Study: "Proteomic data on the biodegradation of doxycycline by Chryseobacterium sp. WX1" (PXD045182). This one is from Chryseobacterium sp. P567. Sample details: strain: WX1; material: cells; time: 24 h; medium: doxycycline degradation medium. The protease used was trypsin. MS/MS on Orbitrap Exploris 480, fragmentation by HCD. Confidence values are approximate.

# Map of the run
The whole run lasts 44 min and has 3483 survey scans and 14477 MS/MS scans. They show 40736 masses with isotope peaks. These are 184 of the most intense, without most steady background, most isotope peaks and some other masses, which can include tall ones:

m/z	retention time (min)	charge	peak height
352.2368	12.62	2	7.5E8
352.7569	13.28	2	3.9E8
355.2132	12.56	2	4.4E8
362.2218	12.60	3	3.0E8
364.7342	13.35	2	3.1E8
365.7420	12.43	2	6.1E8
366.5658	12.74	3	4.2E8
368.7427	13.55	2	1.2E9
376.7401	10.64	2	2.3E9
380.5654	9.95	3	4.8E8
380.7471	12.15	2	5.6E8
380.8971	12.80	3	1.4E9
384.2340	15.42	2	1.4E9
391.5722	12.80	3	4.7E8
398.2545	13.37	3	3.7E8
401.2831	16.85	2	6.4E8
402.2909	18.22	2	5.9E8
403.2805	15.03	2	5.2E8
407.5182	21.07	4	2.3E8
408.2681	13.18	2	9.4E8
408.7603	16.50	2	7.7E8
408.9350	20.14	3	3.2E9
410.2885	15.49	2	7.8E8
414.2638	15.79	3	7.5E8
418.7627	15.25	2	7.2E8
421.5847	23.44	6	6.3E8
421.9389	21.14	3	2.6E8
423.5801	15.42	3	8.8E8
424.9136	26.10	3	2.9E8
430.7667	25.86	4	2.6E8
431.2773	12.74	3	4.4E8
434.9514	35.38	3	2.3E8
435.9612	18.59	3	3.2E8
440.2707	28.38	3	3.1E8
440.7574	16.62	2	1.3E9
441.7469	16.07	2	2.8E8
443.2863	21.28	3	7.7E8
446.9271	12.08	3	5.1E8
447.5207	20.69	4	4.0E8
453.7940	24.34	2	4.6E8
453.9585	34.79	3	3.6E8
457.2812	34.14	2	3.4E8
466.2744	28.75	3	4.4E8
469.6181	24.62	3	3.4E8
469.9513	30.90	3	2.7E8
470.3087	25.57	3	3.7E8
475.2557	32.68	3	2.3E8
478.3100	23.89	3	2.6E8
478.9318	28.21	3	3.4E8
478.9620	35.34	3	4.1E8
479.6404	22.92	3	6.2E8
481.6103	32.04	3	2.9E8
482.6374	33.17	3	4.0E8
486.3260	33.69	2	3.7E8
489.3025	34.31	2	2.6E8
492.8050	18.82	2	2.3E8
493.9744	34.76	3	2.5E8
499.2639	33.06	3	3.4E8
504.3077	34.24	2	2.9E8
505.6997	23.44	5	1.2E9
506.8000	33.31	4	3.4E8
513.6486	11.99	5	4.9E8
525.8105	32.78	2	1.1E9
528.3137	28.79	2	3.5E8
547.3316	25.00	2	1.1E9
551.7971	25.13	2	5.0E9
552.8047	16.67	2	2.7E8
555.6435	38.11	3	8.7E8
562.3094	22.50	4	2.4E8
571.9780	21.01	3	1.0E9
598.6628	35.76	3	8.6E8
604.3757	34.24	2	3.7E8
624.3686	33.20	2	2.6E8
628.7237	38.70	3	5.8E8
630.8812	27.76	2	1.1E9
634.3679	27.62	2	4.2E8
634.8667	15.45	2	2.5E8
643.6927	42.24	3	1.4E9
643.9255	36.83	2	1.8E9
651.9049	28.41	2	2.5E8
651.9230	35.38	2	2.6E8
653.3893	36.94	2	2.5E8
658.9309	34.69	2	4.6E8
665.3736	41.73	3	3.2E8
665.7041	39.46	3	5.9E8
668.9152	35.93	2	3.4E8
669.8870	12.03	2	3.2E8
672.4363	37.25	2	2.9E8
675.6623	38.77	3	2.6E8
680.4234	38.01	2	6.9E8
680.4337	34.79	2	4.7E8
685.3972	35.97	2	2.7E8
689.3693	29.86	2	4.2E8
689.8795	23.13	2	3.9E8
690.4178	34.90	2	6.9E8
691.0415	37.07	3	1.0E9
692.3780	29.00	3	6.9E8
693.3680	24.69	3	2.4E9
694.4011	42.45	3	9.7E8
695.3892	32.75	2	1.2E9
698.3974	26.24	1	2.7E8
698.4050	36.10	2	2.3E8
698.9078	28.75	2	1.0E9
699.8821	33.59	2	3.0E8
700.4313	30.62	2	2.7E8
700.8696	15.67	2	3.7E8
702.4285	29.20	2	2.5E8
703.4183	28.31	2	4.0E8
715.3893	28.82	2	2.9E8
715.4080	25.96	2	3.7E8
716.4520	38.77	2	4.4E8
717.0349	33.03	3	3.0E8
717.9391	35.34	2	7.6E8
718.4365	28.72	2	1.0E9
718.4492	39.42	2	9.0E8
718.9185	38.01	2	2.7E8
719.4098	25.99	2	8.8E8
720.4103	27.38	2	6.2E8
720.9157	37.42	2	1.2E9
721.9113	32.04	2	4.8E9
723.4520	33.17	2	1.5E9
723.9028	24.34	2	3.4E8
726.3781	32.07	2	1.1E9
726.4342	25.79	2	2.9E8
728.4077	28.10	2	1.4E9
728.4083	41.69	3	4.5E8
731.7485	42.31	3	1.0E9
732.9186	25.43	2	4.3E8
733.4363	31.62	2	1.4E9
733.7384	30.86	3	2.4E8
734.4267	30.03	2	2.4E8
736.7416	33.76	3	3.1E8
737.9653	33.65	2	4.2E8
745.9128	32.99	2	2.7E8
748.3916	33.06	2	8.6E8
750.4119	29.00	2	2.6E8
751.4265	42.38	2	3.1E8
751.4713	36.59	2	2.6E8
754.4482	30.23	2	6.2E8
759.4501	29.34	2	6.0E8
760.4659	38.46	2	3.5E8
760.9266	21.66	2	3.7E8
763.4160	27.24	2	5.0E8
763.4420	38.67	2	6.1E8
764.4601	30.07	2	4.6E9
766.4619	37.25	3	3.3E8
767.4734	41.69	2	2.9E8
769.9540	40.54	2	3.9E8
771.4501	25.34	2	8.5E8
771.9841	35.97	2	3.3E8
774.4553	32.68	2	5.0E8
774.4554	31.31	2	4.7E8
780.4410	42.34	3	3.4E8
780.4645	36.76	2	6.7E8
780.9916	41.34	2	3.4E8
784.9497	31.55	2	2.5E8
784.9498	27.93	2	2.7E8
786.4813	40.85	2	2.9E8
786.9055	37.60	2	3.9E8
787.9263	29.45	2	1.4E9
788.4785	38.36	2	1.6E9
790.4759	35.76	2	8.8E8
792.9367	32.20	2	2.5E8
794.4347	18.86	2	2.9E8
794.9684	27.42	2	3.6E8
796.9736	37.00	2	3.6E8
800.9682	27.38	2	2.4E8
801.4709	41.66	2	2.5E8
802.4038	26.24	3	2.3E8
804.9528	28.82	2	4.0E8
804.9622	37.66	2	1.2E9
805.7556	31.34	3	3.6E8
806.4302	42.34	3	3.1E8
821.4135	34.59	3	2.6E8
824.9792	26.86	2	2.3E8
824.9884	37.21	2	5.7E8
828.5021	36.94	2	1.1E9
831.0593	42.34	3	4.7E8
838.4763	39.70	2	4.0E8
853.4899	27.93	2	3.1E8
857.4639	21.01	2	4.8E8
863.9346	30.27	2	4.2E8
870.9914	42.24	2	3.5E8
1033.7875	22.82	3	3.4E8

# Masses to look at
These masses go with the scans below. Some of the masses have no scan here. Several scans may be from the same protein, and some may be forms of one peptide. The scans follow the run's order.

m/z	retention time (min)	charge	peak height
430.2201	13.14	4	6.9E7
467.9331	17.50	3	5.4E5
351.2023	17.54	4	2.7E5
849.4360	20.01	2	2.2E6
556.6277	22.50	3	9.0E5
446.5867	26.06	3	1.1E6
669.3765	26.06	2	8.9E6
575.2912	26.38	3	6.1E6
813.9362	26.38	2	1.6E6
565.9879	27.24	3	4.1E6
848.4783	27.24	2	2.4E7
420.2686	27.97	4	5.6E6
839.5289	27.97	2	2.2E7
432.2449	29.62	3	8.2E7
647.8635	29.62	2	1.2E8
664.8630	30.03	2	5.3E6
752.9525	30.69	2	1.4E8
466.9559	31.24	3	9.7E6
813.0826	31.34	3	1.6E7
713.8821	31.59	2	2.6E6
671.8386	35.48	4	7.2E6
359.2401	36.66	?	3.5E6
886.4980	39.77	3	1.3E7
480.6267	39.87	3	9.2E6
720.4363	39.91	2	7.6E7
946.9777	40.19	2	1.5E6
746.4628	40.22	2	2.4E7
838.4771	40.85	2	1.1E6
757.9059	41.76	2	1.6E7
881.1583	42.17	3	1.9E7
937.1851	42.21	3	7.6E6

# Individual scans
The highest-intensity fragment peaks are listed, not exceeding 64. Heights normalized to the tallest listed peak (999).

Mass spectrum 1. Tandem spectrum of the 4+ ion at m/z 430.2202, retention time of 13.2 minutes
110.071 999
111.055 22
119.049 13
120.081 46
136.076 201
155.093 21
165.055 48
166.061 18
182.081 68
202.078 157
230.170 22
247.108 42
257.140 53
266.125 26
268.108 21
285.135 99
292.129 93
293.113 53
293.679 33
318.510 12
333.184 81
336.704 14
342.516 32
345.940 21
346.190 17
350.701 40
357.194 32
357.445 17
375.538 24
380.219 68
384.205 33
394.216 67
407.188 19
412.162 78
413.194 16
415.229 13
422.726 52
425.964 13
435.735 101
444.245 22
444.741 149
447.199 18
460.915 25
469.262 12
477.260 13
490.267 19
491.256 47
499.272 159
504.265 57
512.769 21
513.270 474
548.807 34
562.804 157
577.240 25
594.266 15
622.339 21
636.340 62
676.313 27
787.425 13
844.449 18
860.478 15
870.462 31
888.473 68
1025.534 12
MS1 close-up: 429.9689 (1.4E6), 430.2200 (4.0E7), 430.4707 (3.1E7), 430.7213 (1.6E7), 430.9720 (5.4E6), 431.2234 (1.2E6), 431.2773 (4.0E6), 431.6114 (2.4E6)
Match: (+229.16)-RAENSTHVFHQY, secure
Protein: DegT/DnrJ/EryC1/StrS family aminotransferase (EG352_00270, A0AAD0YS62, Chryseobacterium indologenes)
Fragment annotation: 110.071 (H immonium), 120.081 (F immonium), 136.076 (Y immonium), 182.081 (y1), 230.170 (cleaved tag), 257.140 (int FH-CO), 266.125 (int HQ), 285.135 (int FH), 292.129 (y2-H2O), 293.113 (y2-NH3), 293.679 (b3++), 342.516 (b7+++), 350.701 (b4++), 375.538 (b8+++), 384.205 (int HVF), 394.216 (b5++), 407.188 (y6-NH3++), 413.194 (int FHQ), 425.964 (prec-NH3++++), 435.735 (b6-H2O++), 444.741 (b6++), 447.199 (y3), 504.265 (b7-H2O++), 513.270 (b7++), 562.804 (b8++), 577.240 (y4-NH3), 594.266 (y4), 636.340 (b9++), 676.313 (y5-NH3), 787.425 (b5), 860.478 (a6), 870.462 (b6-H2O), 888.473 (b6), 1025.534 (b7)

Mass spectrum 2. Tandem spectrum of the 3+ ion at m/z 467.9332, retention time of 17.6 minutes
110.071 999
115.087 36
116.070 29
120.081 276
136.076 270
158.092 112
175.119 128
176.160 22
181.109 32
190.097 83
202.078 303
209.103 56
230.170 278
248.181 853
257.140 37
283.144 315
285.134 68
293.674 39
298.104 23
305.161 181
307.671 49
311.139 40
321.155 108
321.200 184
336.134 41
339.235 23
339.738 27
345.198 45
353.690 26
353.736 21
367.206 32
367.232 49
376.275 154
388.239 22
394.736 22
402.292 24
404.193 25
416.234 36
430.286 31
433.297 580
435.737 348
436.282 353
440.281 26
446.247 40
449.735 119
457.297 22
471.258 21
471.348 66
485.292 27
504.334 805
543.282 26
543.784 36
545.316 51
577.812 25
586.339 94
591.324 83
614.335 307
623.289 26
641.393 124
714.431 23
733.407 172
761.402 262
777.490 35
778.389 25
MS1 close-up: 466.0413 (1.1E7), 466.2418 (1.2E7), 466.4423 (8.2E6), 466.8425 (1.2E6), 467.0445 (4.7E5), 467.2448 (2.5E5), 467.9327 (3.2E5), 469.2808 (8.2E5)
Match: (+229.16)-PSAEFHAGK(+229.16), secure
Protein: Glutamate dehydrogenase (EU348_18330, A0A411DRP5, Chryseobacterium indologenes)
Fragment annotation: 110.071 (H immonium), 120.081 (F immonium), 181.109 (int HA-CO), 209.103 (int HA), 230.170 (cleaved tag), 257.140 (int FH-CO), 285.134 (int FH), 321.200 (y4++), 376.275 (y1), 394.736 (y5++), 433.297 (y2), 449.735 (b6++), 457.297 (a3), 485.292 (b3), 504.334 (y3), 586.339 (a4), 614.335 (b4), 641.393 (y4), 733.407 (a5), 761.402 (b5)

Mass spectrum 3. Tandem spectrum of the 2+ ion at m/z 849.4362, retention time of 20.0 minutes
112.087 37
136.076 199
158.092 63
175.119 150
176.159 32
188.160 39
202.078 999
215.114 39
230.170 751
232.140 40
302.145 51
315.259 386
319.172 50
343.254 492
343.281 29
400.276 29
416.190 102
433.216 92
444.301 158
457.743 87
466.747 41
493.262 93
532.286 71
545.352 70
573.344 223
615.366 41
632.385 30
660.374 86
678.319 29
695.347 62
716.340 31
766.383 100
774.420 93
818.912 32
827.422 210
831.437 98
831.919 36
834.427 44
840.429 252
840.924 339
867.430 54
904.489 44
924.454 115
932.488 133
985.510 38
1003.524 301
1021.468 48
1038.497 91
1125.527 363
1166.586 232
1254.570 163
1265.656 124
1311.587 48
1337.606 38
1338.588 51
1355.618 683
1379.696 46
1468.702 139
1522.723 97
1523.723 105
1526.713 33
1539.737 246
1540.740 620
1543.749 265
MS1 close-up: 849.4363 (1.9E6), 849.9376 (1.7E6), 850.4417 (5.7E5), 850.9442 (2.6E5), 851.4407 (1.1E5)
Match: (+229.16)-ITESNGTAYVNSGR, secure
Protein: Winged helix-turn-helix transcriptional regulator (EU348_10900, A0A411DMQ8, Chryseobacterium indologenes)
Fragment annotation: 112.087 (R-NH3 immonium), 136.076 (Y immonium), 158.092 (y1-NH3), 175.119 (y1), 215.114 (y2-NH3), 230.170 (cleaved tag), 232.140 (y2), 302.145 (y3-NH3), 315.259 (a1), 319.172 (y3), 343.254 (b1), 416.190 (y4-NH3), 433.216 (y4), 444.301 (b2), 532.286 (y5), 545.352 (a3), 573.344 (b3), 632.385 (a4), 660.374 (b4), 695.347 (y6), 766.383 (y7), 774.420 (b5), 831.437 (b6), 840.429 (prec-H2O++), 840.924 (prec-NH3++), 867.430 (y8), 904.489 (a7), 924.454 (y9), 932.488 (b7), 985.510 (b8-H2O), 1003.524 (b8), 1021.468 (y10-NH3), 1038.497 (y10), 1125.527 (y11), 1166.586 (b9), 1254.570 (y12), 1265.656 (b10), 1337.606 (y13-H2O), 1338.588 (y13-NH3), 1355.618 (y13), 1379.696 (b11)

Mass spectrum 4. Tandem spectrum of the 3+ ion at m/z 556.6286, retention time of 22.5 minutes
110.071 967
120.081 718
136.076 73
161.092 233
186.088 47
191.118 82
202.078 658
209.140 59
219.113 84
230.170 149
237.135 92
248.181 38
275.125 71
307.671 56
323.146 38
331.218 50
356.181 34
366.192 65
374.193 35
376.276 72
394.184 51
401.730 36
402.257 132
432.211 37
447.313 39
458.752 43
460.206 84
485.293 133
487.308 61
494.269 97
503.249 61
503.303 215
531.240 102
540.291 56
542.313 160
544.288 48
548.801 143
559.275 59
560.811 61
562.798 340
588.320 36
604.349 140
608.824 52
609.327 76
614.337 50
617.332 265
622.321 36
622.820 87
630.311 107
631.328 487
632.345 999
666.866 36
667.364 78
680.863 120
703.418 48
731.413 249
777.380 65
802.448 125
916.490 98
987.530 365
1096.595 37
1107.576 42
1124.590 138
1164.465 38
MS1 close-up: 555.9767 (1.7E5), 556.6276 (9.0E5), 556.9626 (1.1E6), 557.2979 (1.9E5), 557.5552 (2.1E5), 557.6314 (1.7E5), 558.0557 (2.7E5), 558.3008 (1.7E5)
Match: (+229.16)-TATEVANAHHVFAA, secure
Protein: chorismate mutase (EU348_21155, A0A411DT62, Chryseobacterium indologenes)
Fragment annotation: 110.071 (H immonium), 120.081 (F immonium), 161.092 (y2), 186.088 (int AN), 191.118 (int FA-CO), 209.140 (int HV-CO), 219.113 (int FA), 230.170 (cleaved tag), 237.135 (int HV), 275.125 (int HH), 323.146 (int NAH), 331.218 (b1), 374.193 (int HHV), 394.184 (int ANAH), 402.257 (b2), 460.206 (int NAHH), 485.293 (b3-H2O), 503.303 (b3), 544.288 (y5), 562.798 (b9++), 604.349 (a4), 614.337 (b4-H2O), 622.321 (b10-H2O++), 622.820 (b10-NH3++), 631.328 (b10++), 632.345 (b4), 680.863 (b11++), 703.418 (a5), 731.413 (b5), 802.448 (b6), 916.490 (b7), 987.530 (b8), 1096.595 (a9), 1124.590 (b9)

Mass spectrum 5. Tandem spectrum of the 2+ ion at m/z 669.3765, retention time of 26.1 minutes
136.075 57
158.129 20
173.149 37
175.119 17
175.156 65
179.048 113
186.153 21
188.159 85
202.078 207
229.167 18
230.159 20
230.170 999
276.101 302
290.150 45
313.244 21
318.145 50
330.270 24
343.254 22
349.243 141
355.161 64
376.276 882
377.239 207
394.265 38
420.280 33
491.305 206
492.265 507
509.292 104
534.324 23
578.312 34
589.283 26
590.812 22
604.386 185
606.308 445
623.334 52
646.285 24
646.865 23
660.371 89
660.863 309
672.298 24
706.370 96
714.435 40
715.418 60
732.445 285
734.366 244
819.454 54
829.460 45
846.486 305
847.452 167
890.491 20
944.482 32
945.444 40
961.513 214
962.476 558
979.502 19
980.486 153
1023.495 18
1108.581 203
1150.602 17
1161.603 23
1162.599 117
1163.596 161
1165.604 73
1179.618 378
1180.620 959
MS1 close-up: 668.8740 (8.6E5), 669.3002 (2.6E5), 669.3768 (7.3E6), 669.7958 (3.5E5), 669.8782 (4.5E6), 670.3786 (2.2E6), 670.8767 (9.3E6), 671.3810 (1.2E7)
Match: (+229.16)-FN(+0.98)NQLDK(+229.16), secure
Protein: DUF4294 domain-containing protein (EU348_21200, A0A411DTA9, Chryseobacterium indologenes)
Fragment annotation: 230.170 (cleaved tag), 349.243 (a1), 376.276 (y1), 377.239 (b1), 491.305 (y2), 492.265 (b2), 578.312 (a3), 589.283 (b3-NH3), 604.386 (y3), 606.308 (b3), 660.371 (prec-H2O++), 660.863 (prec-NH3++), 706.370 (a4), 714.435 (y4-H2O), 715.418 (y4-NH3), 732.445 (y4), 734.366 (b4), 819.454 (a5), 829.460 (y5-NH3), 846.486 (y5), 847.452 (b5), 945.444 (b6-NH3), 961.513 (y6), 962.476 (b6)

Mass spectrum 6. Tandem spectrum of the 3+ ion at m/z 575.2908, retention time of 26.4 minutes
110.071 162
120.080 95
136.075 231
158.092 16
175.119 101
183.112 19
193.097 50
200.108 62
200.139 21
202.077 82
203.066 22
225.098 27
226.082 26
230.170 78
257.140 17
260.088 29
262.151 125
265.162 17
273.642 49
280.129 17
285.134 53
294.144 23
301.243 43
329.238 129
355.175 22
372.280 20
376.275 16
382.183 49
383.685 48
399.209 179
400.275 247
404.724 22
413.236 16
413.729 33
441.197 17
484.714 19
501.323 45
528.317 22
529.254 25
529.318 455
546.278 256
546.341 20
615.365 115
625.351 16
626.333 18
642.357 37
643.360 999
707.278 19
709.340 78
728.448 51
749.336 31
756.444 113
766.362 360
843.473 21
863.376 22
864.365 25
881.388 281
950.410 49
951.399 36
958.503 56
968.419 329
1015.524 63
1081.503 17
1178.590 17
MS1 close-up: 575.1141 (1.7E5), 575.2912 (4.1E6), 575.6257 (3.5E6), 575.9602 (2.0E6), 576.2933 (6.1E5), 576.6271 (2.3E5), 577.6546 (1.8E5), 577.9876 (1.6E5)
Match: (+229.16)-VAENLSDGYFHSR, secure
Protein: Pyridoxine/pyridoxamine 5'-phosphate oxidase (pdxH, A0AAD0YTX4, Chryseobacterium indologenes)
Fragment annotation: 110.071 (H immonium), 120.080 (F immonium), 136.075 (Y immonium), 158.092 (y1-NH3), 175.119 (y1), 200.108 (y3++), 203.066 (int SD), 225.098 (int HS), 230.170 (cleaved tag), 257.140 (int FH-CO), 260.088 (int SDG), 262.151 (y2), 273.642 (y4++), 285.134 (int FH), 301.243 (a1), 329.238 (b1), 355.175 (y5++), 372.280 (a2), 382.183 (y3-NH3), 383.685 (y6++), 399.209 (y3), 400.275 (b2), 441.197 (y7++), 484.714 (y8++), 501.323 (a3), 529.254 (y4-NH3), 529.318 (b3), 546.278 (y4), 615.365 (a4), 625.351 (b4-H2O), 626.333 (b4-NH3), 643.360 (b4), 709.340 (y5), 728.448 (a5), 749.336 (y6-NH3), 756.444 (b5), 766.362 (y6), 843.473 (b6), 863.376 (y7-H2O), 864.365 (y7-NH3), 881.388 (y7), 950.410 (y8-H2O), 951.399 (y8-NH3), 958.503 (b7), 968.419 (y8), 1015.524 (b8), 1081.503 (y9), 1178.590 (b9)

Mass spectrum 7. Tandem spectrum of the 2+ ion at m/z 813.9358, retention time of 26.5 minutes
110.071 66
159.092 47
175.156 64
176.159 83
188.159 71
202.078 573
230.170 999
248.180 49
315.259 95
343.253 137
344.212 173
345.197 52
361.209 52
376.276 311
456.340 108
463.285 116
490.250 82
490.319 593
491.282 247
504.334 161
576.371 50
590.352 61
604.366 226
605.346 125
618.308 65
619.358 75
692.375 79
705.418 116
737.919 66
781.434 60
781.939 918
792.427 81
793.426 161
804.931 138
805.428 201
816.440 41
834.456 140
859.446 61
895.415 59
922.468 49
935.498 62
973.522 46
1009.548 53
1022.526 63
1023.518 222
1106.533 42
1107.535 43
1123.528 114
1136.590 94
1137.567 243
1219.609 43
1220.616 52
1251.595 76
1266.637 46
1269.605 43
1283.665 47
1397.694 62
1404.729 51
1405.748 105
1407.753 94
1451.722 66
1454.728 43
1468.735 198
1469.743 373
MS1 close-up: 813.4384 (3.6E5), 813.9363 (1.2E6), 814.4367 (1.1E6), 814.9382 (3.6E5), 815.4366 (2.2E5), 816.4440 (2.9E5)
Match: (+229.16)-MEQYNIDQK(+229.16), probable
Protein: Glutamate dehydrogenase (EU348_18330, A0A411DRP5, Chryseobacterium indologenes)
Fragment annotation: 230.170 (cleaved tag), 361.209 (b1), 376.276 (y1), 490.250 (b2), 504.334 (y2), 618.308 (b3), 619.358 (y3), 804.931 (prec-H2O++), 805.428 (prec-NH3++), 895.415 (b5), 1009.548 (y6), 1123.528 (b7), 1251.595 (b8), 1266.637 (y8)

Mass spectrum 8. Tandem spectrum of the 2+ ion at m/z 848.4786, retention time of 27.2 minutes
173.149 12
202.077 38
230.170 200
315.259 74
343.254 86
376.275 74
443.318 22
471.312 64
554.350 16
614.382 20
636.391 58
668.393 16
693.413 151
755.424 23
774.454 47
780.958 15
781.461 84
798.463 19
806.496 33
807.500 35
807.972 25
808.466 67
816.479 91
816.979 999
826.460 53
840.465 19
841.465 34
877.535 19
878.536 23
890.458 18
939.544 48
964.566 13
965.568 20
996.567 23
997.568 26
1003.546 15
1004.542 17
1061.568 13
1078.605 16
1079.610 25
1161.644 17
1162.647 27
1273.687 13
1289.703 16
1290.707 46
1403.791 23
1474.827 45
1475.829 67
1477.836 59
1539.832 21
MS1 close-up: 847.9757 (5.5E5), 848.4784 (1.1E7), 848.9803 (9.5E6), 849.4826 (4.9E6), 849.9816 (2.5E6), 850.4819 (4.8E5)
Match: (+229.16)-IQM(+15.99)NSAIGPYK(+229.16), secure
Protein: Glutamate dehydrogenase (EU348_18330, A0A411DRP5, Chryseobacterium indologenes)
Fragment annotation: 230.170 (cleaved tag), 315.259 (a1), 343.254 (b1), 376.275 (y1), 443.318 (a2), 471.312 (b2), 554.350 (b3-CH4SO), 636.391 (y3), 668.393 (b4-CH4SO), 693.413 (y4), 755.424 (b5-CH4SO), 806.496 (y5), 816.479 (prec-CH4SO++), 826.460 (b6-CH4SO), 877.535 (y6), 890.458 (b6), 939.544 (b7-CH4SO), 964.566 (y7), 996.567 (b8-CH4SO), 997.568 (b8-CH4SO isotope), 1003.546 (b7), 1004.542 (b7 isotope), 1078.605 (y8), 1161.644 (y9-CH4SO), 1289.703 (y10-CH4SO)

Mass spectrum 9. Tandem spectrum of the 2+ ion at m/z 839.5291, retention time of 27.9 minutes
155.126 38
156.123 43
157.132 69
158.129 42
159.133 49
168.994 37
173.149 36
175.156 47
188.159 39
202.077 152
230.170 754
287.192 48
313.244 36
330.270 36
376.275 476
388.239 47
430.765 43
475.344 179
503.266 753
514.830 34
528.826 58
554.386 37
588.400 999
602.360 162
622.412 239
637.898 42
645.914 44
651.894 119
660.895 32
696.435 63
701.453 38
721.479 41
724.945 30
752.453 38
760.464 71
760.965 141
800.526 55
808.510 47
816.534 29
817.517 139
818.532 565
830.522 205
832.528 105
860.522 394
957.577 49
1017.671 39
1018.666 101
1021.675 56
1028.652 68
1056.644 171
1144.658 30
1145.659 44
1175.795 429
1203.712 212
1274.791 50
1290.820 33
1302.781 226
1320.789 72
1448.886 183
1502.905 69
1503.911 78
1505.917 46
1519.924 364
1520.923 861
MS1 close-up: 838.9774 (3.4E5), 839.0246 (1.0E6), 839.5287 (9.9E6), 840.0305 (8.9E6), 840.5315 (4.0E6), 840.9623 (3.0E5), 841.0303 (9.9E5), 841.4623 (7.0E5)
Match: (+229.16)-GTDK(+229.16)PVFVK(+229.16), secure
Protein: chorismate mutase (EU348_21155, A0A411DT62, Chryseobacterium indologenes)
Fragment annotation: 230.170 (cleaved tag), 287.192 (b1), 376.275 (y1), 388.239 (b2), 430.765 (b4++), 475.344 (y2), 503.266 (b3), 528.826 (b6++), 554.386 (int K(+229.16)PV), 588.400 (y6++), 602.360 (b7++), 622.412 (y3), 645.914 (y7++), 651.894 (b8++), 696.435 (y8++), 701.453 (int K(+229.16)PVF), 721.479 (y4), 818.532 (y5), 830.522 (prec-H2O++), 832.528 (a4), 860.522 (b4), 957.577 (b5), 1028.652 (a6), 1056.644 (b6), 1175.795 (y6), 1203.712 (b7), 1274.791 (a8), 1290.820 (y7), 1302.781 (b8)

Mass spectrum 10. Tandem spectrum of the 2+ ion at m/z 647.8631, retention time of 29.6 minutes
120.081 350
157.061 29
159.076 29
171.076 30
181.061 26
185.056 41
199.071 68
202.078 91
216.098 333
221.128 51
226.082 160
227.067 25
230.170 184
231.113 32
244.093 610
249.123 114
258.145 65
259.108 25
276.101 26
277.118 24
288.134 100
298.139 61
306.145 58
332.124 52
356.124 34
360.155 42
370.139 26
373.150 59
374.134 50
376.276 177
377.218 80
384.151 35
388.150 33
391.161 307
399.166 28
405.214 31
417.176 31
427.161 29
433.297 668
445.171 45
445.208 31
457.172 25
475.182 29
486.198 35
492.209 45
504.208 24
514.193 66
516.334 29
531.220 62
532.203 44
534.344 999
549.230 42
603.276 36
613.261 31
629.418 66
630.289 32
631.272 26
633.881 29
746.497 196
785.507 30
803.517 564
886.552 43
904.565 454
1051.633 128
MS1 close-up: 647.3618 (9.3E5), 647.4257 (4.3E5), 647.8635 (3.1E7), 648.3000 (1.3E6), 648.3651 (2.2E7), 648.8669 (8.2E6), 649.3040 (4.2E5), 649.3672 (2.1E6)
Match: NEFTGVLTGK(+229.16), secure
Protein: Glutamate dehydrogenase (EU348_18330, A0A411DRP5, Chryseobacterium indologenes)
Fragment annotation: 120.081 (F immonium), 159.076 (int TG), 216.098 (a2), 221.128 (int FT-CO), 226.082 (b2-H2O), 227.067 (b2-NH3), 230.170 (cleaved tag), 231.113 (int FT-H2O), 244.093 (b2), 249.123 (int FT), 258.145 (int TGV), 259.108 (int EF-H2O), 277.118 (int EF), 288.134 (int FTG-H2O), 306.145 (int FTG), 373.150 (b3-H2O), 374.134 (b3-NH3), 376.276 (y1), 391.161 (b3), 405.214 (int FTGV), 433.297 (y2), 475.182 (b4-NH3), 492.209 (b4), 516.334 (y3-H2O), 531.220 (b5-H2O), 532.203 (b5-NH3), 534.344 (y3), 549.230 (b5), 629.418 (y4-H2O), 630.289 (b6-H2O), 631.272 (b6-NH3), 746.497 (y5), 785.507 (y6-H2O), 803.517 (y6), 886.552 (y7-H2O), 904.565 (y7), 1051.633 (y8)

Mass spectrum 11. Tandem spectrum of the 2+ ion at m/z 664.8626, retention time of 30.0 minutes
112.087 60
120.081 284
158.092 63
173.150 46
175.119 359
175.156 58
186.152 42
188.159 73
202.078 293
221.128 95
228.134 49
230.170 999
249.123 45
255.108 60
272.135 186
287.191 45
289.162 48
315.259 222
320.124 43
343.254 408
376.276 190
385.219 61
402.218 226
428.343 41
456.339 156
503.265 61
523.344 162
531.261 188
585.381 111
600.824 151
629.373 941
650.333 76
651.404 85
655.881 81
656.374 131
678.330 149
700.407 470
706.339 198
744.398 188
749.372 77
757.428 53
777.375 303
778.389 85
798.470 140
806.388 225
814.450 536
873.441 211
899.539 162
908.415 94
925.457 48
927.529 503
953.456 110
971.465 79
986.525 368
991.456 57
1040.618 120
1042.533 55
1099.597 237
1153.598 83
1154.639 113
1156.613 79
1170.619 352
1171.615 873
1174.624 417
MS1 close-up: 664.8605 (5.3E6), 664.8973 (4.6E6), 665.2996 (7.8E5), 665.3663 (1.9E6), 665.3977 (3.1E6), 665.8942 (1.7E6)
Match: (+229.16)-GDEFQFK(+229.16), probable
Protein: Winged helix-turn-helix transcriptional regulator (EU348_10900, A0A411DMQ8, Chryseobacterium indologenes)
Fragment annotation: 120.081 (F immonium), 230.170 (cleaved tag), 287.191 (b1), 376.276 (y1), 402.218 (b2), 503.265 (a3), 523.344 (y2), 531.261 (b3), 650.333 (a4), 651.404 (y3), 678.330 (b4), 778.389 (a5), 798.470 (y4), 806.388 (b5), 925.457 (a6), 953.456 (b6), 1042.533 (y6)
Apparently also in the isolation window: (+229.16)-LIEDGGIINR, 2+, precursor 664.89. Ions: 175.119 (y1), 289.162 (y2), 456.339 (b2), 585.381 (b3), 629.373 (y6), 700.407 (b4), 744.398 (y7), 757.428 (b5), 814.450 (b6), 873.441 (y8), 927.529 (b7), 986.525 (y9), 1040.618 (b8)

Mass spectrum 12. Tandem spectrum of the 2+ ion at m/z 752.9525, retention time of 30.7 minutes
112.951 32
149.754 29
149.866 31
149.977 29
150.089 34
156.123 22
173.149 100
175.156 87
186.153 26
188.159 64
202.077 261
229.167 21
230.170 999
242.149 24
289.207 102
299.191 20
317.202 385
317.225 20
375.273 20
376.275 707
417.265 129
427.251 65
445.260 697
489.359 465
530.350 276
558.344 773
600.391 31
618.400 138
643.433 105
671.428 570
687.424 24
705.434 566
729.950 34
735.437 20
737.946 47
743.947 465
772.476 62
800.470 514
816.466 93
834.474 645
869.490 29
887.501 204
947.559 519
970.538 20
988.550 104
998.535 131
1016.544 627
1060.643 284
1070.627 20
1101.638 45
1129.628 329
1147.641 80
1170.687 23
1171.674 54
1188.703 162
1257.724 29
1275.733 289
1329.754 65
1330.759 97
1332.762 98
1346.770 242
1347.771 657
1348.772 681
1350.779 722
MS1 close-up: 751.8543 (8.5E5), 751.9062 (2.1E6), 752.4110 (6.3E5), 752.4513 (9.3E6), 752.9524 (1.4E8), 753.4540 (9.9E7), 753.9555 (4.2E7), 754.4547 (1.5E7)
Match: (+229.16)-SQLIESEIK(+229.16), secure
Protein: Pyridoxine/pyridoxamine 5'-phosphate oxidase (pdxH, A0AAD0YTX4, Chryseobacterium indologenes)
Fragment annotation: 230.170 (cleaved tag), 242.149 (int QL), 289.207 (a1), 317.202 (b1), 376.275 (y1), 417.265 (a2), 427.251 (b2-H2O), 445.260 (b2), 489.359 (y2), 530.350 (a3), 558.344 (b3), 600.391 (y3-H2O), 618.400 (y3), 643.433 (a4), 671.428 (b4), 687.424 (y4-H2O), 705.434 (y4), 743.947 (prec-H2O++), 772.476 (a5), 800.470 (b5), 816.466 (y5-H2O), 834.474 (y5), 869.490 (b6-H2O), 887.501 (b6), 947.559 (y6), 988.550 (a7), 998.535 (b7-H2O), 1016.544 (b7), 1060.643 (y7), 1101.638 (a8), 1129.628 (b8), 1170.687 (y8-H2O), 1171.674 (y8-NH3), 1188.703 (y8)

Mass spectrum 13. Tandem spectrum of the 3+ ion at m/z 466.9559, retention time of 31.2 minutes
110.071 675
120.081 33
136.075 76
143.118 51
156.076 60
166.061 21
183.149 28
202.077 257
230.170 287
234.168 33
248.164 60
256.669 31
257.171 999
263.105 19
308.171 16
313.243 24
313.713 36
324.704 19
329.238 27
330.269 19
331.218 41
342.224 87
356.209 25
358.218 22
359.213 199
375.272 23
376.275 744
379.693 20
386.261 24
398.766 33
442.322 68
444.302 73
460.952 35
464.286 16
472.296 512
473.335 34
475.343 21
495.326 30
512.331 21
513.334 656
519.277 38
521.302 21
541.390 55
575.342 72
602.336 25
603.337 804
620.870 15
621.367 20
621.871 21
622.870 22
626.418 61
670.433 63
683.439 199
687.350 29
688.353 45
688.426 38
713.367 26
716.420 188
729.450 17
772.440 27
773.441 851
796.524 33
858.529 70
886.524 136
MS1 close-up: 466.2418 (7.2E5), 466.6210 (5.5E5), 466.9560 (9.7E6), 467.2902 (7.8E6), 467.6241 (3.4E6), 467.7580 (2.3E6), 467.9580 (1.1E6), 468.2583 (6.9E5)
Match: (+229.16)-EIMIGIHK(+229.16), secure
Protein: Glutamate dehydrogenase (EU348_18330, A0A411DRP5, Chryseobacterium indologenes)
Fragment annotation: 110.071 (H immonium), 230.170 (cleaved tag), 257.171 (y2++), 308.171 (int GIH), 313.713 (y3++), 331.218 (a1), 342.224 (y4++), 358.218 (int IMI), 359.213 (b1), 376.275 (y1), 398.766 (y5++), 444.302 (a2), 460.952 (prec-H2O+++), 464.286 (y6++), 472.296 (b2), 495.326 (y2-H2O), 513.334 (y2), 575.342 (a3), 603.337 (b3), 626.418 (y3), 683.439 (y4), 688.426 (a4), 716.420 (b4), 773.441 (b5), 796.524 (y5), 858.529 (a6), 886.524 (b6)

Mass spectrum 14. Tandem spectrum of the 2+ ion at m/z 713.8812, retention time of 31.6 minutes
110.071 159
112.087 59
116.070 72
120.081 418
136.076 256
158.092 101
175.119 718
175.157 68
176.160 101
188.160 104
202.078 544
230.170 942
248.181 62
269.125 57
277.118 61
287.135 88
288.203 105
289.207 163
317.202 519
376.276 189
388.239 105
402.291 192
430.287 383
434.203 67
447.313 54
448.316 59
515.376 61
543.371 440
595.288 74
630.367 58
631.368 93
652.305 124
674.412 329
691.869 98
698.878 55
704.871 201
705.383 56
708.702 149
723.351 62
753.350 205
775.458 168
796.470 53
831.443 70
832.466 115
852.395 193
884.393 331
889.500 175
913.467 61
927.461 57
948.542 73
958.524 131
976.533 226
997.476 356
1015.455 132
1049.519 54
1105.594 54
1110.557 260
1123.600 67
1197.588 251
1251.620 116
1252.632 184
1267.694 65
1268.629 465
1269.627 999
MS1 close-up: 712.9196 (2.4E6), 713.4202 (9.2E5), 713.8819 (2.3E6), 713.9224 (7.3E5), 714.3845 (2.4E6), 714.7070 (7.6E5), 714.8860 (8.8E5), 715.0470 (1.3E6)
Match: (+229.16)-SILMTGGSFER, uncertain or (+229.16)-SIIMTGGSFER, uncertain
Protein: Uncharacterized protein (EG352_15745, A0AAD1DXZ3, Chryseobacterium indologenes)
Fragment annotation (top candidate): 112.087 (R-NH3 immonium), 120.081 (F immonium), 158.092 (y1-NH3), 175.119 (y1), 230.170 (cleaved tag), 277.118 (int FE), 287.135 (y2-NH3), 289.207 (a1), 317.202 (b1), 402.291 (a2), 430.287 (b2), 434.203 (y3-NH3), 515.376 (a3), 543.371 (b3), 595.288 (y5), 652.305 (y6), 674.412 (b4), 704.871 (prec-H2O++), 753.350 (y7), 775.458 (b5), 884.393 (y8), 889.500 (b7), 948.542 (a8), 958.524 (b8-H2O), 976.533 (b8), 997.476 (y9), 1105.594 (b9-H2O), 1110.557 (y10), 1123.600 (b9), 1252.632 (b10)

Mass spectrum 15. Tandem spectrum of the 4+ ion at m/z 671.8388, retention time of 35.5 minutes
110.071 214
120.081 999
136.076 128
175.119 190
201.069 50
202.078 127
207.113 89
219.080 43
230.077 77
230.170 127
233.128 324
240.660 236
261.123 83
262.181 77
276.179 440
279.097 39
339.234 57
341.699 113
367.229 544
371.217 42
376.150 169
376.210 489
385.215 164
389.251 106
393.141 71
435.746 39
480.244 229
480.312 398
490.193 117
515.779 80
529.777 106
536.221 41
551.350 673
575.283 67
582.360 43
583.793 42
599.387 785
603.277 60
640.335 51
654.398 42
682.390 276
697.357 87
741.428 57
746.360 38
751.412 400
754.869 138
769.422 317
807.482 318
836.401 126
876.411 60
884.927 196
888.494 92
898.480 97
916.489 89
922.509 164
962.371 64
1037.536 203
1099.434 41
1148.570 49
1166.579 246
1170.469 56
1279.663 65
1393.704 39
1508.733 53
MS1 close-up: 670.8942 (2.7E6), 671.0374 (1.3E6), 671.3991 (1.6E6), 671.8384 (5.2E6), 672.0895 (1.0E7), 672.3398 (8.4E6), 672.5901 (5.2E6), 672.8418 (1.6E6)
Match: (+229.16)-HLAMSFPYDNLEDDHAPITLR, secure
Protein: SPFH domain-containing protein (EG352_02365, A0A5R9PM51, Chryseobacterium indologenes)
Fragment annotation: 110.071 (H immonium), 120.081 (F immonium), 136.076 (Y immonium), 175.119 (y1), 201.069 (int MS-H2O), 219.080 (int MS), 230.077 (int DN), 230.170 (cleaved tag), 233.128 (int PY-CO), 240.660 (b2++), 261.123 (int PY), 276.179 (b3++), 279.097 (int YD), 339.234 (a1), 341.699 (b4++), 367.229 (b1), 376.150 (int PYD), 376.210 (b5-H2O++), 385.215 (b5++), 389.251 (y3), 393.141 (int YDN), 480.312 (b2), 490.193 (int PYDN), 551.350 (b3), 575.283 (y10-NH3++), 582.360 (y5-NH3), 583.793 (y10++), 599.387 (y5), 603.277 (int PYDNL), 640.335 (y11++), 654.398 (a4), 682.390 (b4), 697.357 (y12++), 741.428 (a5), 746.360 (y13-NH3++), 751.412 (b5-H2O), 754.869 (y13++), 769.422 (b5), 807.482 (y7), 836.401 (y14++), 876.411 (y15-NH3++), 884.927 (y15++), 888.494 (a6), 898.480 (b6-H2O), 916.489 (b6), 922.509 (y8), 1037.536 (y9), 1166.579 (y10), 1279.663 (y11), 1393.704 (y12), 1508.733 (y13)

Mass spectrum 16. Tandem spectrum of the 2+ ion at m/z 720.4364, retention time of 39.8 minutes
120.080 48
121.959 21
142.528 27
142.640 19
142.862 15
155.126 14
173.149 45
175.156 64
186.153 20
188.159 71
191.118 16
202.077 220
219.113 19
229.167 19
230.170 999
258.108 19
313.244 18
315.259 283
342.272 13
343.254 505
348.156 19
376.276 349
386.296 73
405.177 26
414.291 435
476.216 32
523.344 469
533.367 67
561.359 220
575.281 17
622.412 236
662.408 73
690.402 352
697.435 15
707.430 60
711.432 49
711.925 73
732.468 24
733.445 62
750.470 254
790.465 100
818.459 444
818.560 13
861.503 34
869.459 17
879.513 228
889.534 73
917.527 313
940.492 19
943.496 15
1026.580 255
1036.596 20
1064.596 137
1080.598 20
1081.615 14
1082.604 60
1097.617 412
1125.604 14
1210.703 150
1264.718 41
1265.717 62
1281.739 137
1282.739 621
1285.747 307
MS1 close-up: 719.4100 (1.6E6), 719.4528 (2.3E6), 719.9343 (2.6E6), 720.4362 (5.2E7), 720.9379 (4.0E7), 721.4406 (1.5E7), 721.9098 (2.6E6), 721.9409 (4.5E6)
Match: (+229.16)-LAFEQVFK(+229.16), secure
Protein: Glutamate dehydrogenase (EU348_18330, A0A411DRP5, Chryseobacterium indologenes)
Fragment annotation: 120.080 (F immonium), 191.118 (int AF-CO), 219.113 (int AF), 230.170 (cleaved tag), 258.108 (int EQ), 315.259 (a1), 343.254 (b1), 348.156 (int AFE), 376.276 (y1), 386.296 (a2), 405.177 (int FEQ), 414.291 (b2), 476.216 (int AFEQ), 523.344 (y2), 533.367 (a3), 561.359 (b3), 622.412 (y3), 662.408 (a4), 690.402 (b4), 711.432 (prec-H2O++), 711.925 (prec-NH3++), 733.445 (y4-NH3), 750.470 (y4), 790.465 (a5), 818.459 (b5), 861.503 (y5-H2O), 879.513 (y5), 889.534 (a6), 917.527 (b6), 1026.580 (y6), 1036.596 (a7), 1064.596 (b7), 1080.598 (y7-NH3), 1097.617 (y7)

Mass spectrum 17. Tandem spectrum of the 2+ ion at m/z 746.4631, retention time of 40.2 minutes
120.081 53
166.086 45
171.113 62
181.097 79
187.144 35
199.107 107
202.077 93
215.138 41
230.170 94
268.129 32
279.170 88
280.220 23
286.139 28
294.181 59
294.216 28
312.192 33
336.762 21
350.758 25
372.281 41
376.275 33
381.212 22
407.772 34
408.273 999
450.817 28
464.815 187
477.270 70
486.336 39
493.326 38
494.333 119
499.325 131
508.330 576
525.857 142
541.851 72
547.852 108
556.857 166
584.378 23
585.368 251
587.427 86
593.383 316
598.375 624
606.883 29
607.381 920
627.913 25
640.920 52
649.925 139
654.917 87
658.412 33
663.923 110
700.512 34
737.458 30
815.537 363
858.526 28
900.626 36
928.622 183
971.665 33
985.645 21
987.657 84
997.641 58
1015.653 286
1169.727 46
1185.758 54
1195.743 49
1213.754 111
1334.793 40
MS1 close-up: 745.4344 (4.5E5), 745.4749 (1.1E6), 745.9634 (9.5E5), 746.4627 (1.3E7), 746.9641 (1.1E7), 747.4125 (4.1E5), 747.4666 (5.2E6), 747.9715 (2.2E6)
Match: (+229.16)-K(+229.16)LDISPTIF, secure
Protein: YokE-like PH domain-containing protein (EU348_15935, A0A411DQD7, Chryseobacterium indologenes)
Fragment annotation: 120.081 (F immonium), 166.086 (y1), 171.113 (int PT-CO), 181.097 (int PT-H2O), 187.144 (int TI-CO), 199.107 (int PT), 215.138 (int TI), 230.170 (cleaved tag), 268.129 (int SPT-H2O), 279.170 (y2), 286.139 (int SPT), 294.181 (int PTI-H2O), 312.192 (int PTI), 464.815 (b4++), 477.270 (y4), 499.325 (b5-H2O++), 508.330 (b5++), 547.852 (b6-H2O++), 556.857 (b6++), 587.427 (b1), 598.375 (b7-H2O++), 607.381 (b7++), 654.917 (b8-H2O++), 663.923 (b8++), 700.512 (b2), 737.458 (prec-H2O++), 815.537 (b3), 900.626 (a4), 928.622 (b4), 987.657 (a5), 997.641 (b5-H2O), 1015.653 (b5), 1185.758 (a7), 1195.743 (b7-H2O), 1213.754 (b7)

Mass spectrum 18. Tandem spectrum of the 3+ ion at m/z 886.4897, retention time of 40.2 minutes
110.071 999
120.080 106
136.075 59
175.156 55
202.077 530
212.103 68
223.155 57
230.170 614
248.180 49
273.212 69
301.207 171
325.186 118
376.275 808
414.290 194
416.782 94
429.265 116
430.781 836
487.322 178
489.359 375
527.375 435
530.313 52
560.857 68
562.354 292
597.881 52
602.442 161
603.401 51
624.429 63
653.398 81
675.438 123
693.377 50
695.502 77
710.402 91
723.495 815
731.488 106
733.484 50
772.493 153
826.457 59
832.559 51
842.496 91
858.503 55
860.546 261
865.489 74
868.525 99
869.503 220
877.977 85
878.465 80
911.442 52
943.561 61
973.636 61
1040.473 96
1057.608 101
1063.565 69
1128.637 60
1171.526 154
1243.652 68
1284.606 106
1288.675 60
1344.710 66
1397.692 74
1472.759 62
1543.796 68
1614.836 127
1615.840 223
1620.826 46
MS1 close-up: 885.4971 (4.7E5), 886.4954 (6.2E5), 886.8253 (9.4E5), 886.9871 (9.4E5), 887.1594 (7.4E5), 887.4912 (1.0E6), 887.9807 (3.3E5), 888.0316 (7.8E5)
Match: (+229.16)-AIIPVHIFGQC(+57.02)ANM(+15.99)EEILK(+229.16), uncertain or (+229.16)-AIIPVHIFGQC(+57.02)SNMEEILK(+229.16), outside chance
Protein: DegT/DnrJ/EryC1/StrS family aminotransferase (EG352_00270, A0AAD0YS62, Chryseobacterium indologenes), if the peptide is right
Fragment annotation (top candidate): 110.071 (H immonium), 120.080 (F immonium), 230.170 (cleaved tag), 273.212 (a1), 301.207 (b1), 376.275 (y1), 414.290 (b2), 430.781 (b6++), 487.322 (b7++), 489.359 (y2), 527.375 (b3), 560.857 (b8++), 602.442 (y3), 624.429 (b4), 653.398 (b10++), 695.502 (a5), 723.495 (b5), 731.488 (y4), 943.561 (y6-CH4SO), 973.636 (b7), 1057.608 (y7-CH4SO), 1128.637 (y8-CH4SO), 1288.675 (y9-CH4SO), 1620.826 (y12-CH4SO)

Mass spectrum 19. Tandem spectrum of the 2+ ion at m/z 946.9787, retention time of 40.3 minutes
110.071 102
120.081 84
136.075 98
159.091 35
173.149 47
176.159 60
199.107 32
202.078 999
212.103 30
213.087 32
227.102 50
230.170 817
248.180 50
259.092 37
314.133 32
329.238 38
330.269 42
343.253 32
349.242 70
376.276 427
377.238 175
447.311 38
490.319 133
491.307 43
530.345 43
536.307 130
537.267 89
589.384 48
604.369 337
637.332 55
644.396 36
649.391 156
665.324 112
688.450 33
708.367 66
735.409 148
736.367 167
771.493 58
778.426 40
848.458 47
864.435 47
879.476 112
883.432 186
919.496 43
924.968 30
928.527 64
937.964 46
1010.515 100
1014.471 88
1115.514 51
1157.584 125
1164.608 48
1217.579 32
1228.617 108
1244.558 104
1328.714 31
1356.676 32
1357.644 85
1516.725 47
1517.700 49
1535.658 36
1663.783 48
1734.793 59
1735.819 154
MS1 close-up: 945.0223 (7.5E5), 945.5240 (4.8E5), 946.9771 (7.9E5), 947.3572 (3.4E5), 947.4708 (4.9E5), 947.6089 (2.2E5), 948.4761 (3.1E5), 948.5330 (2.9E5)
Match: (+229.16)-FC(+57.02)QAFMTELC(+57.02)K(+229.16), secure
Protein: Glutamate dehydrogenase (EU348_18330, A0A411DRP5, Chryseobacterium indologenes)
Fragment annotation: 120.081 (F immonium), 230.170 (cleaved tag), 349.242 (a1), 376.276 (y1), 377.238 (b1), 536.307 (y2), 537.267 (b2), 637.332 (a3), 649.391 (y3), 665.324 (b3), 708.367 (a4), 736.367 (b4), 778.426 (y4), 879.476 (y5), 883.432 (b5), 937.964 (prec-H2O++), 1010.515 (y6), 1014.471 (b6), 1115.514 (b7), 1157.584 (y7), 1228.617 (y8), 1244.558 (b8), 1356.676 (y9), 1357.644 (b9), 1516.725 (y10), 1517.700 (b10)

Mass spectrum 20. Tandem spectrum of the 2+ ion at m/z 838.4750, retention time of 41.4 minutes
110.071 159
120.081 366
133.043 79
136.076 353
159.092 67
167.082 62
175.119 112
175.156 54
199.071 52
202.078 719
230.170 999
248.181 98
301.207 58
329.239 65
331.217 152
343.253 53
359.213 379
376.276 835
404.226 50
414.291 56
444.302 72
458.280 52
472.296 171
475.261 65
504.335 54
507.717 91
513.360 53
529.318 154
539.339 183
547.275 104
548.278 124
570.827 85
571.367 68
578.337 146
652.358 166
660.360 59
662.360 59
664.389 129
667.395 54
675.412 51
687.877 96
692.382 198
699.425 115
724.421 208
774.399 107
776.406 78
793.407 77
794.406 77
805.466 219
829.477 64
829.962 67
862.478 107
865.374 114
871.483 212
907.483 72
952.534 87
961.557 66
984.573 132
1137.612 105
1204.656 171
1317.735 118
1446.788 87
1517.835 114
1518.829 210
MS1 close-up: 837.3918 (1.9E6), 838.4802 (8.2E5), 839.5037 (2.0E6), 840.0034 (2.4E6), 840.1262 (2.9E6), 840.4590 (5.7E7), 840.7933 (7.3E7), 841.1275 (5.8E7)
Match: (+229.16)-EIGYLFGQYK(+229.16), secure
Protein: Glutamate dehydrogenase (EU348_18330, A0A411DRP5, Chryseobacterium indologenes)
Fragment annotation: 120.081 (F immonium), 136.076 (Y immonium), 230.170 (cleaved tag), 331.217 (a1), 359.213 (b1), 376.276 (y1), 444.302 (a2), 472.296 (b2), 529.318 (b3), 539.339 (y2), 664.389 (a4), 667.395 (y3), 692.382 (b4), 724.421 (y4), 805.466 (b5), 829.477 (prec-H2O++), 829.962 (prec-NH3++), 871.483 (y5), 952.534 (b6), 984.573 (y6), 1137.612 (b8), 1204.656 (y8), 1317.735 (y9)

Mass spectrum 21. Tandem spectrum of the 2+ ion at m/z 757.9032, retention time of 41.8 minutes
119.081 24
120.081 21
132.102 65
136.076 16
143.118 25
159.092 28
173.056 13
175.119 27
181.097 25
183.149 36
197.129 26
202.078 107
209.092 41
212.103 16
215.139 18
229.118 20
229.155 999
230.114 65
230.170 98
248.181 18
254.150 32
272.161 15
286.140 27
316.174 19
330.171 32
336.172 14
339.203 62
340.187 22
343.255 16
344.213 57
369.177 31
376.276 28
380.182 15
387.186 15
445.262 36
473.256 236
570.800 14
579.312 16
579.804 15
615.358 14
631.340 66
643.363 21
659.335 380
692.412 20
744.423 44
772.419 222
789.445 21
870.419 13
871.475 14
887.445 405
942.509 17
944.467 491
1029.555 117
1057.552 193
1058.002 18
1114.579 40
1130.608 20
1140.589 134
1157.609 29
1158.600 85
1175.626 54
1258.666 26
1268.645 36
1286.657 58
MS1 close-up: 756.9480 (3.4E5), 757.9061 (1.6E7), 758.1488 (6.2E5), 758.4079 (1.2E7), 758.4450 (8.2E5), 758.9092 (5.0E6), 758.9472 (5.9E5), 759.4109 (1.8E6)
Match: (+229.16)-NEWIDGLTQPL, secure
Protein: chorismate mutase (EU348_21155, A0A411DT62, Chryseobacterium indologenes)
Fragment annotation: 132.102 (y1), 159.092 (W immonium), 173.056 (int DG), 197.129 (int LT-H2O), 212.103 (int TQ-H2O), 215.139 (int LT), 229.118 (int ID), 229.155 (y2), 230.114 (int TQ), 230.170 (cleaved tag), 254.150 (int GLT-H2O), 272.161 (int GLT), 286.140 (int IDG), 339.203 (y3-H2O), 340.187 (y3-NH3), 344.213 (b1), 387.186 (int DGLT), 445.262 (a2), 473.256 (b2), 631.340 (a3), 659.335 (b3), 744.423 (a4), 772.419 (b4), 870.419 (b5-NH3), 887.445 (b5), 944.467 (b6), 1029.555 (a7), 1057.552 (b7), 1130.608 (a8), 1140.589 (b8-H2O), 1158.600 (b8), 1258.666 (a9), 1268.645 (b9-H2O), 1286.657 (b9)

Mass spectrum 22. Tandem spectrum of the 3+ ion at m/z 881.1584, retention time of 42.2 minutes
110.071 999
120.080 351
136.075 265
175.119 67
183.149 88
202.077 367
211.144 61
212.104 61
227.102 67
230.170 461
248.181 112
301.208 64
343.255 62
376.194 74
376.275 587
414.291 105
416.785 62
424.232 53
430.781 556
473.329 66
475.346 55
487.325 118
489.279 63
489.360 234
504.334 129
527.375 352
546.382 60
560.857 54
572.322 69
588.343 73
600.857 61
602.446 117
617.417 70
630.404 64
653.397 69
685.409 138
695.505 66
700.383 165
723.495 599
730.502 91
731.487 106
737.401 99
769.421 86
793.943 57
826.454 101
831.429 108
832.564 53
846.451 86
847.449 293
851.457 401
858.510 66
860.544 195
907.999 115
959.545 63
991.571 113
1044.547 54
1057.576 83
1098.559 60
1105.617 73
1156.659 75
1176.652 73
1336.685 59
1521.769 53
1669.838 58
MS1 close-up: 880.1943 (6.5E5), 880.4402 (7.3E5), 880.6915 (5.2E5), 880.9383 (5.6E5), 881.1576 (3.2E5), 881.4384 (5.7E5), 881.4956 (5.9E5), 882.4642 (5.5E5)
Match: (+229.16)-AIIPVHIFGQC(+57.02)ANMEEILK(+229.16), secure
Protein: DegT/DnrJ/EryC1/StrS family aminotransferase (EG352_00270, A0AAD0YS62, Chryseobacterium indologenes)
Fragment annotation: 110.071 (H immonium), 120.080 (F immonium), 183.149 (int IP-CO), 211.144 (int IP), 230.170 (cleaved tag), 301.208 (b1), 376.275 (y1), 414.291 (b2), 430.781 (b6++), 487.325 (b7++), 489.360 (y2), 527.375 (b3), 560.857 (b8++), 602.446 (y3), 653.397 (b10++), 695.505 (a5), 723.495 (b5), 731.487 (y4), 991.571 (y6), 1105.617 (y7), 1176.652 (y8), 1336.685 (y9), 1521.769 (y11)

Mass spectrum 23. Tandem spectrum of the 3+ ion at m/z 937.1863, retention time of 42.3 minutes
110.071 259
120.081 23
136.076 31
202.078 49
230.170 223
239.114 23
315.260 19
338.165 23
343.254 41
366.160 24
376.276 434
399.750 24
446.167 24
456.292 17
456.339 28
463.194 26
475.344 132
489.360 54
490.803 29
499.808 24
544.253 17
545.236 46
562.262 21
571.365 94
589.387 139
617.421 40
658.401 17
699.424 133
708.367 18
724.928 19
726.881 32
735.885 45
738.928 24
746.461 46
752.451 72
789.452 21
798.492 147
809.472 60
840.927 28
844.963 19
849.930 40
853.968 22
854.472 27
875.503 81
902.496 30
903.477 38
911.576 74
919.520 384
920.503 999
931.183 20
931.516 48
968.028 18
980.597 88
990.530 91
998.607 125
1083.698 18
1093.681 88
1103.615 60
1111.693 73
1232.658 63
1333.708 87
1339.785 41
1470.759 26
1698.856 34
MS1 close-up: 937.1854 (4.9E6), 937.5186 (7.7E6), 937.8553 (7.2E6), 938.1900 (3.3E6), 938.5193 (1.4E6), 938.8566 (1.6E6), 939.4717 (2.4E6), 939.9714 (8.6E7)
Match: (+229.16)-LLDQVISLPMHTELDEEQLK(+229.16), secure
Protein: DegT/DnrJ/EryC1/StrS family aminotransferase (EG352_00270, A0AAD0YS62, Chryseobacterium indologenes)
Fragment annotation: 110.071 (H immonium), 230.170 (cleaved tag), 239.114 (int HT), 315.260 (a1), 343.254 (b1), 366.160 (int PMH), 376.276 (y1), 456.339 (b2), 489.360 (y2), 571.365 (b3), 617.421 (y3), 699.424 (b4), 726.881 (y10-H2O++), 735.885 (y10++), 738.928 (b11++), 746.461 (y4), 789.452 (b12++), 798.492 (b5), 840.927 (y12-H2O++), 844.963 (b13-H2O++), 849.930 (y12++), 853.968 (b13++), 854.472 (b13++ isotope), 875.503 (y5), 911.576 (b6), 931.183 (prec-H2O+++), 931.516 (prec-NH3+++), 968.028 (b15++), 980.597 (b7-H2O), 990.530 (y6), 998.607 (b7), 1083.698 (a8), 1093.681 (b8-H2O), 1103.615 (y7), 1111.693 (b8), 1232.658 (y8), 1333.708 (y9), 1339.785 (b10), 1470.759 (y10), 1698.856 (y12)

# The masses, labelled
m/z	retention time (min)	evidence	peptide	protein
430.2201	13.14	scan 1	(+229.16)-RAENSTHVFHQY	DegT/DnrJ/EryC1/StrS family aminotransferase (A0AAD0YS62)
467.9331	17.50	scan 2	(+229.16)-PSAEFHAGK(+229.16)	Glutamate dehydrogenase (A0A411DRP5)
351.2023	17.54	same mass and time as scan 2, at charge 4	(+229.16)-PSAEFHAGK(+229.16)	Glutamate dehydrogenase (A0A411DRP5)
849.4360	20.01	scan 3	(+229.16)-ITESNGTAYVNSGR	Winged helix-turn-helix transcriptional regulator (A0A411DMQ8)
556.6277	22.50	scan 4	(+229.16)-TATEVANAHHVFAA	chorismate mutase (A0A411DT62)
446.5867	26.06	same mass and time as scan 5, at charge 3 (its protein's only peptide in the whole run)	(+229.16)-FN(+0.98)NQLDK(+229.16)	DUF4294 domain-containing protein (A0A411DTA9) (rests on one peptide)
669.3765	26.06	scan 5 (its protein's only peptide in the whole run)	(+229.16)-FN(+0.98)NQLDK(+229.16)	DUF4294 domain-containing protein (A0A411DTA9) (rests on one peptide)
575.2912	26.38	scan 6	(+229.16)-VAENLSDGYFHSR	pdxH
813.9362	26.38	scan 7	(+229.16)-MEQYNIDQK(+229.16)	Glutamate dehydrogenase (A0A411DRP5)
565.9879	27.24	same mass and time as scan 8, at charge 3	(+229.16)-IQM(+15.99)NSAIGPYK(+229.16)	Glutamate dehydrogenase (A0A411DRP5)
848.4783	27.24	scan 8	(+229.16)-IQM(+15.99)NSAIGPYK(+229.16)	Glutamate dehydrogenase (A0A411DRP5)
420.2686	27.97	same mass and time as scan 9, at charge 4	(+229.16)-GTDK(+229.16)PVFVK(+229.16)	chorismate mutase (A0A411DT62)
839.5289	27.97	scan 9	(+229.16)-GTDK(+229.16)PVFVK(+229.16)	chorismate mutase (A0A411DT62)
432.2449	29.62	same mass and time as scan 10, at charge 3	NEFTGVLTGK(+229.16)	Glutamate dehydrogenase (A0A411DRP5)
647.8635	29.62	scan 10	NEFTGVLTGK(+229.16)	Glutamate dehydrogenase (A0A411DRP5)
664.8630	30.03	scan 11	(+229.16)-GDEFQFK(+229.16)	Winged helix-turn-helix transcriptional regulator (A0A411DMQ8)
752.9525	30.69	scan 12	(+229.16)-SQLIESEIK(+229.16)	pdxH
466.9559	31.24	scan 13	(+229.16)-EIMIGIHK(+229.16)	Glutamate dehydrogenase (A0A411DRP5)
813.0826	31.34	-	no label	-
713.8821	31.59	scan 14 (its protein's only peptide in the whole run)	(+229.16)-SILMTGGSFER (I or L uncertain)	Uncharacterized protein (A0AAD1DXZ3) (rests on one peptide)
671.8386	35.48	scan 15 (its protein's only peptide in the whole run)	(+229.16)-HLAMSFPYDNLEDDHAPITLR	SPFH domain-containing protein (A0A5R9PM51) (rests on one peptide)
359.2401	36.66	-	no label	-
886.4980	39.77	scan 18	(+229.16)-AIIPVHIFGQC(+57.02)ANM(+15.99)EEILK(+229.16) (uncertain)	DegT/DnrJ/EryC1/StrS family aminotransferase (A0AAD0YS62), if the peptide is right
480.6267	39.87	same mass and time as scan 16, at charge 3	(+229.16)-LAFEQVFK(+229.16)	Glutamate dehydrogenase (A0A411DRP5)
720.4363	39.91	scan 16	(+229.16)-LAFEQVFK(+229.16)	Glutamate dehydrogenase (A0A411DRP5)
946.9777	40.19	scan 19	(+229.16)-FC(+57.02)QAFMTELC(+57.02)K(+229.16)	Glutamate dehydrogenase (A0A411DRP5)
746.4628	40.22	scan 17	(+229.16)-K(+229.16)LDISPTIF	YokE-like PH domain-containing protein (A0A411DQD7)
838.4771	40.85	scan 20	(+229.16)-EIGYLFGQYK(+229.16)	Glutamate dehydrogenase (A0A411DRP5)
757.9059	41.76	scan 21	(+229.16)-NEWIDGLTQPL	chorismate mutase (A0A411DT62)
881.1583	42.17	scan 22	(+229.16)-AIIPVHIFGQC(+57.02)ANMEEILK(+229.16)	DegT/DnrJ/EryC1/StrS family aminotransferase (A0AAD0YS62)
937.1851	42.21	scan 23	(+229.16)-LLDQVISLPMHTELDEEQLK(+229.16)	DegT/DnrJ/EryC1/StrS family aminotransferase (A0AAD0YS62)

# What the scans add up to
- Scans 1, 22 and 23: 3 peptides of DegT/DnrJ/EryC1/StrS family aminotransferase (EG352_00270, A0AAD0YS62, Chryseobacterium indologenes). These scans cover residues 128-146, 281-292 and 344-363 of its 374 residues. Scan 18 may belong here too.
- Scans 2, 7, 8, 10, 13, 16, 19 and 20: 8 peptides of Glutamate dehydrogenase (EU348_18330, A0A411DRP5, Chryseobacterium indologenes). These scans cover residues 1-9, 85-95, 112-119, 149-159, 178-187, 191-200, 304-312 and 408-415 of its 452 residues.
- Scans 3 and 11: 2 peptides of Winged helix-turn-helix transcriptional regulator (EU348_10900, A0A411DMQ8, Chryseobacterium indologenes). These scans cover residues 43-49 and 90-103 of its 201 residues.
- Scans 4, 9 and 21: 3 peptides of chorismate mutase (EU348_21155, A0A411DT62, Chryseobacterium indologenes). These scans cover residues 8-18, 85-98 and 128-136 of its 359 residues.
- Scans 6 and 12: 2 peptides of Pyridoxine/pyridoxamine 5'-phosphate oxidase (pdxH, A0AAD0YTX4, Chryseobacterium indologenes). These scans cover residues 14-22 and 116-128 of its 213 residues.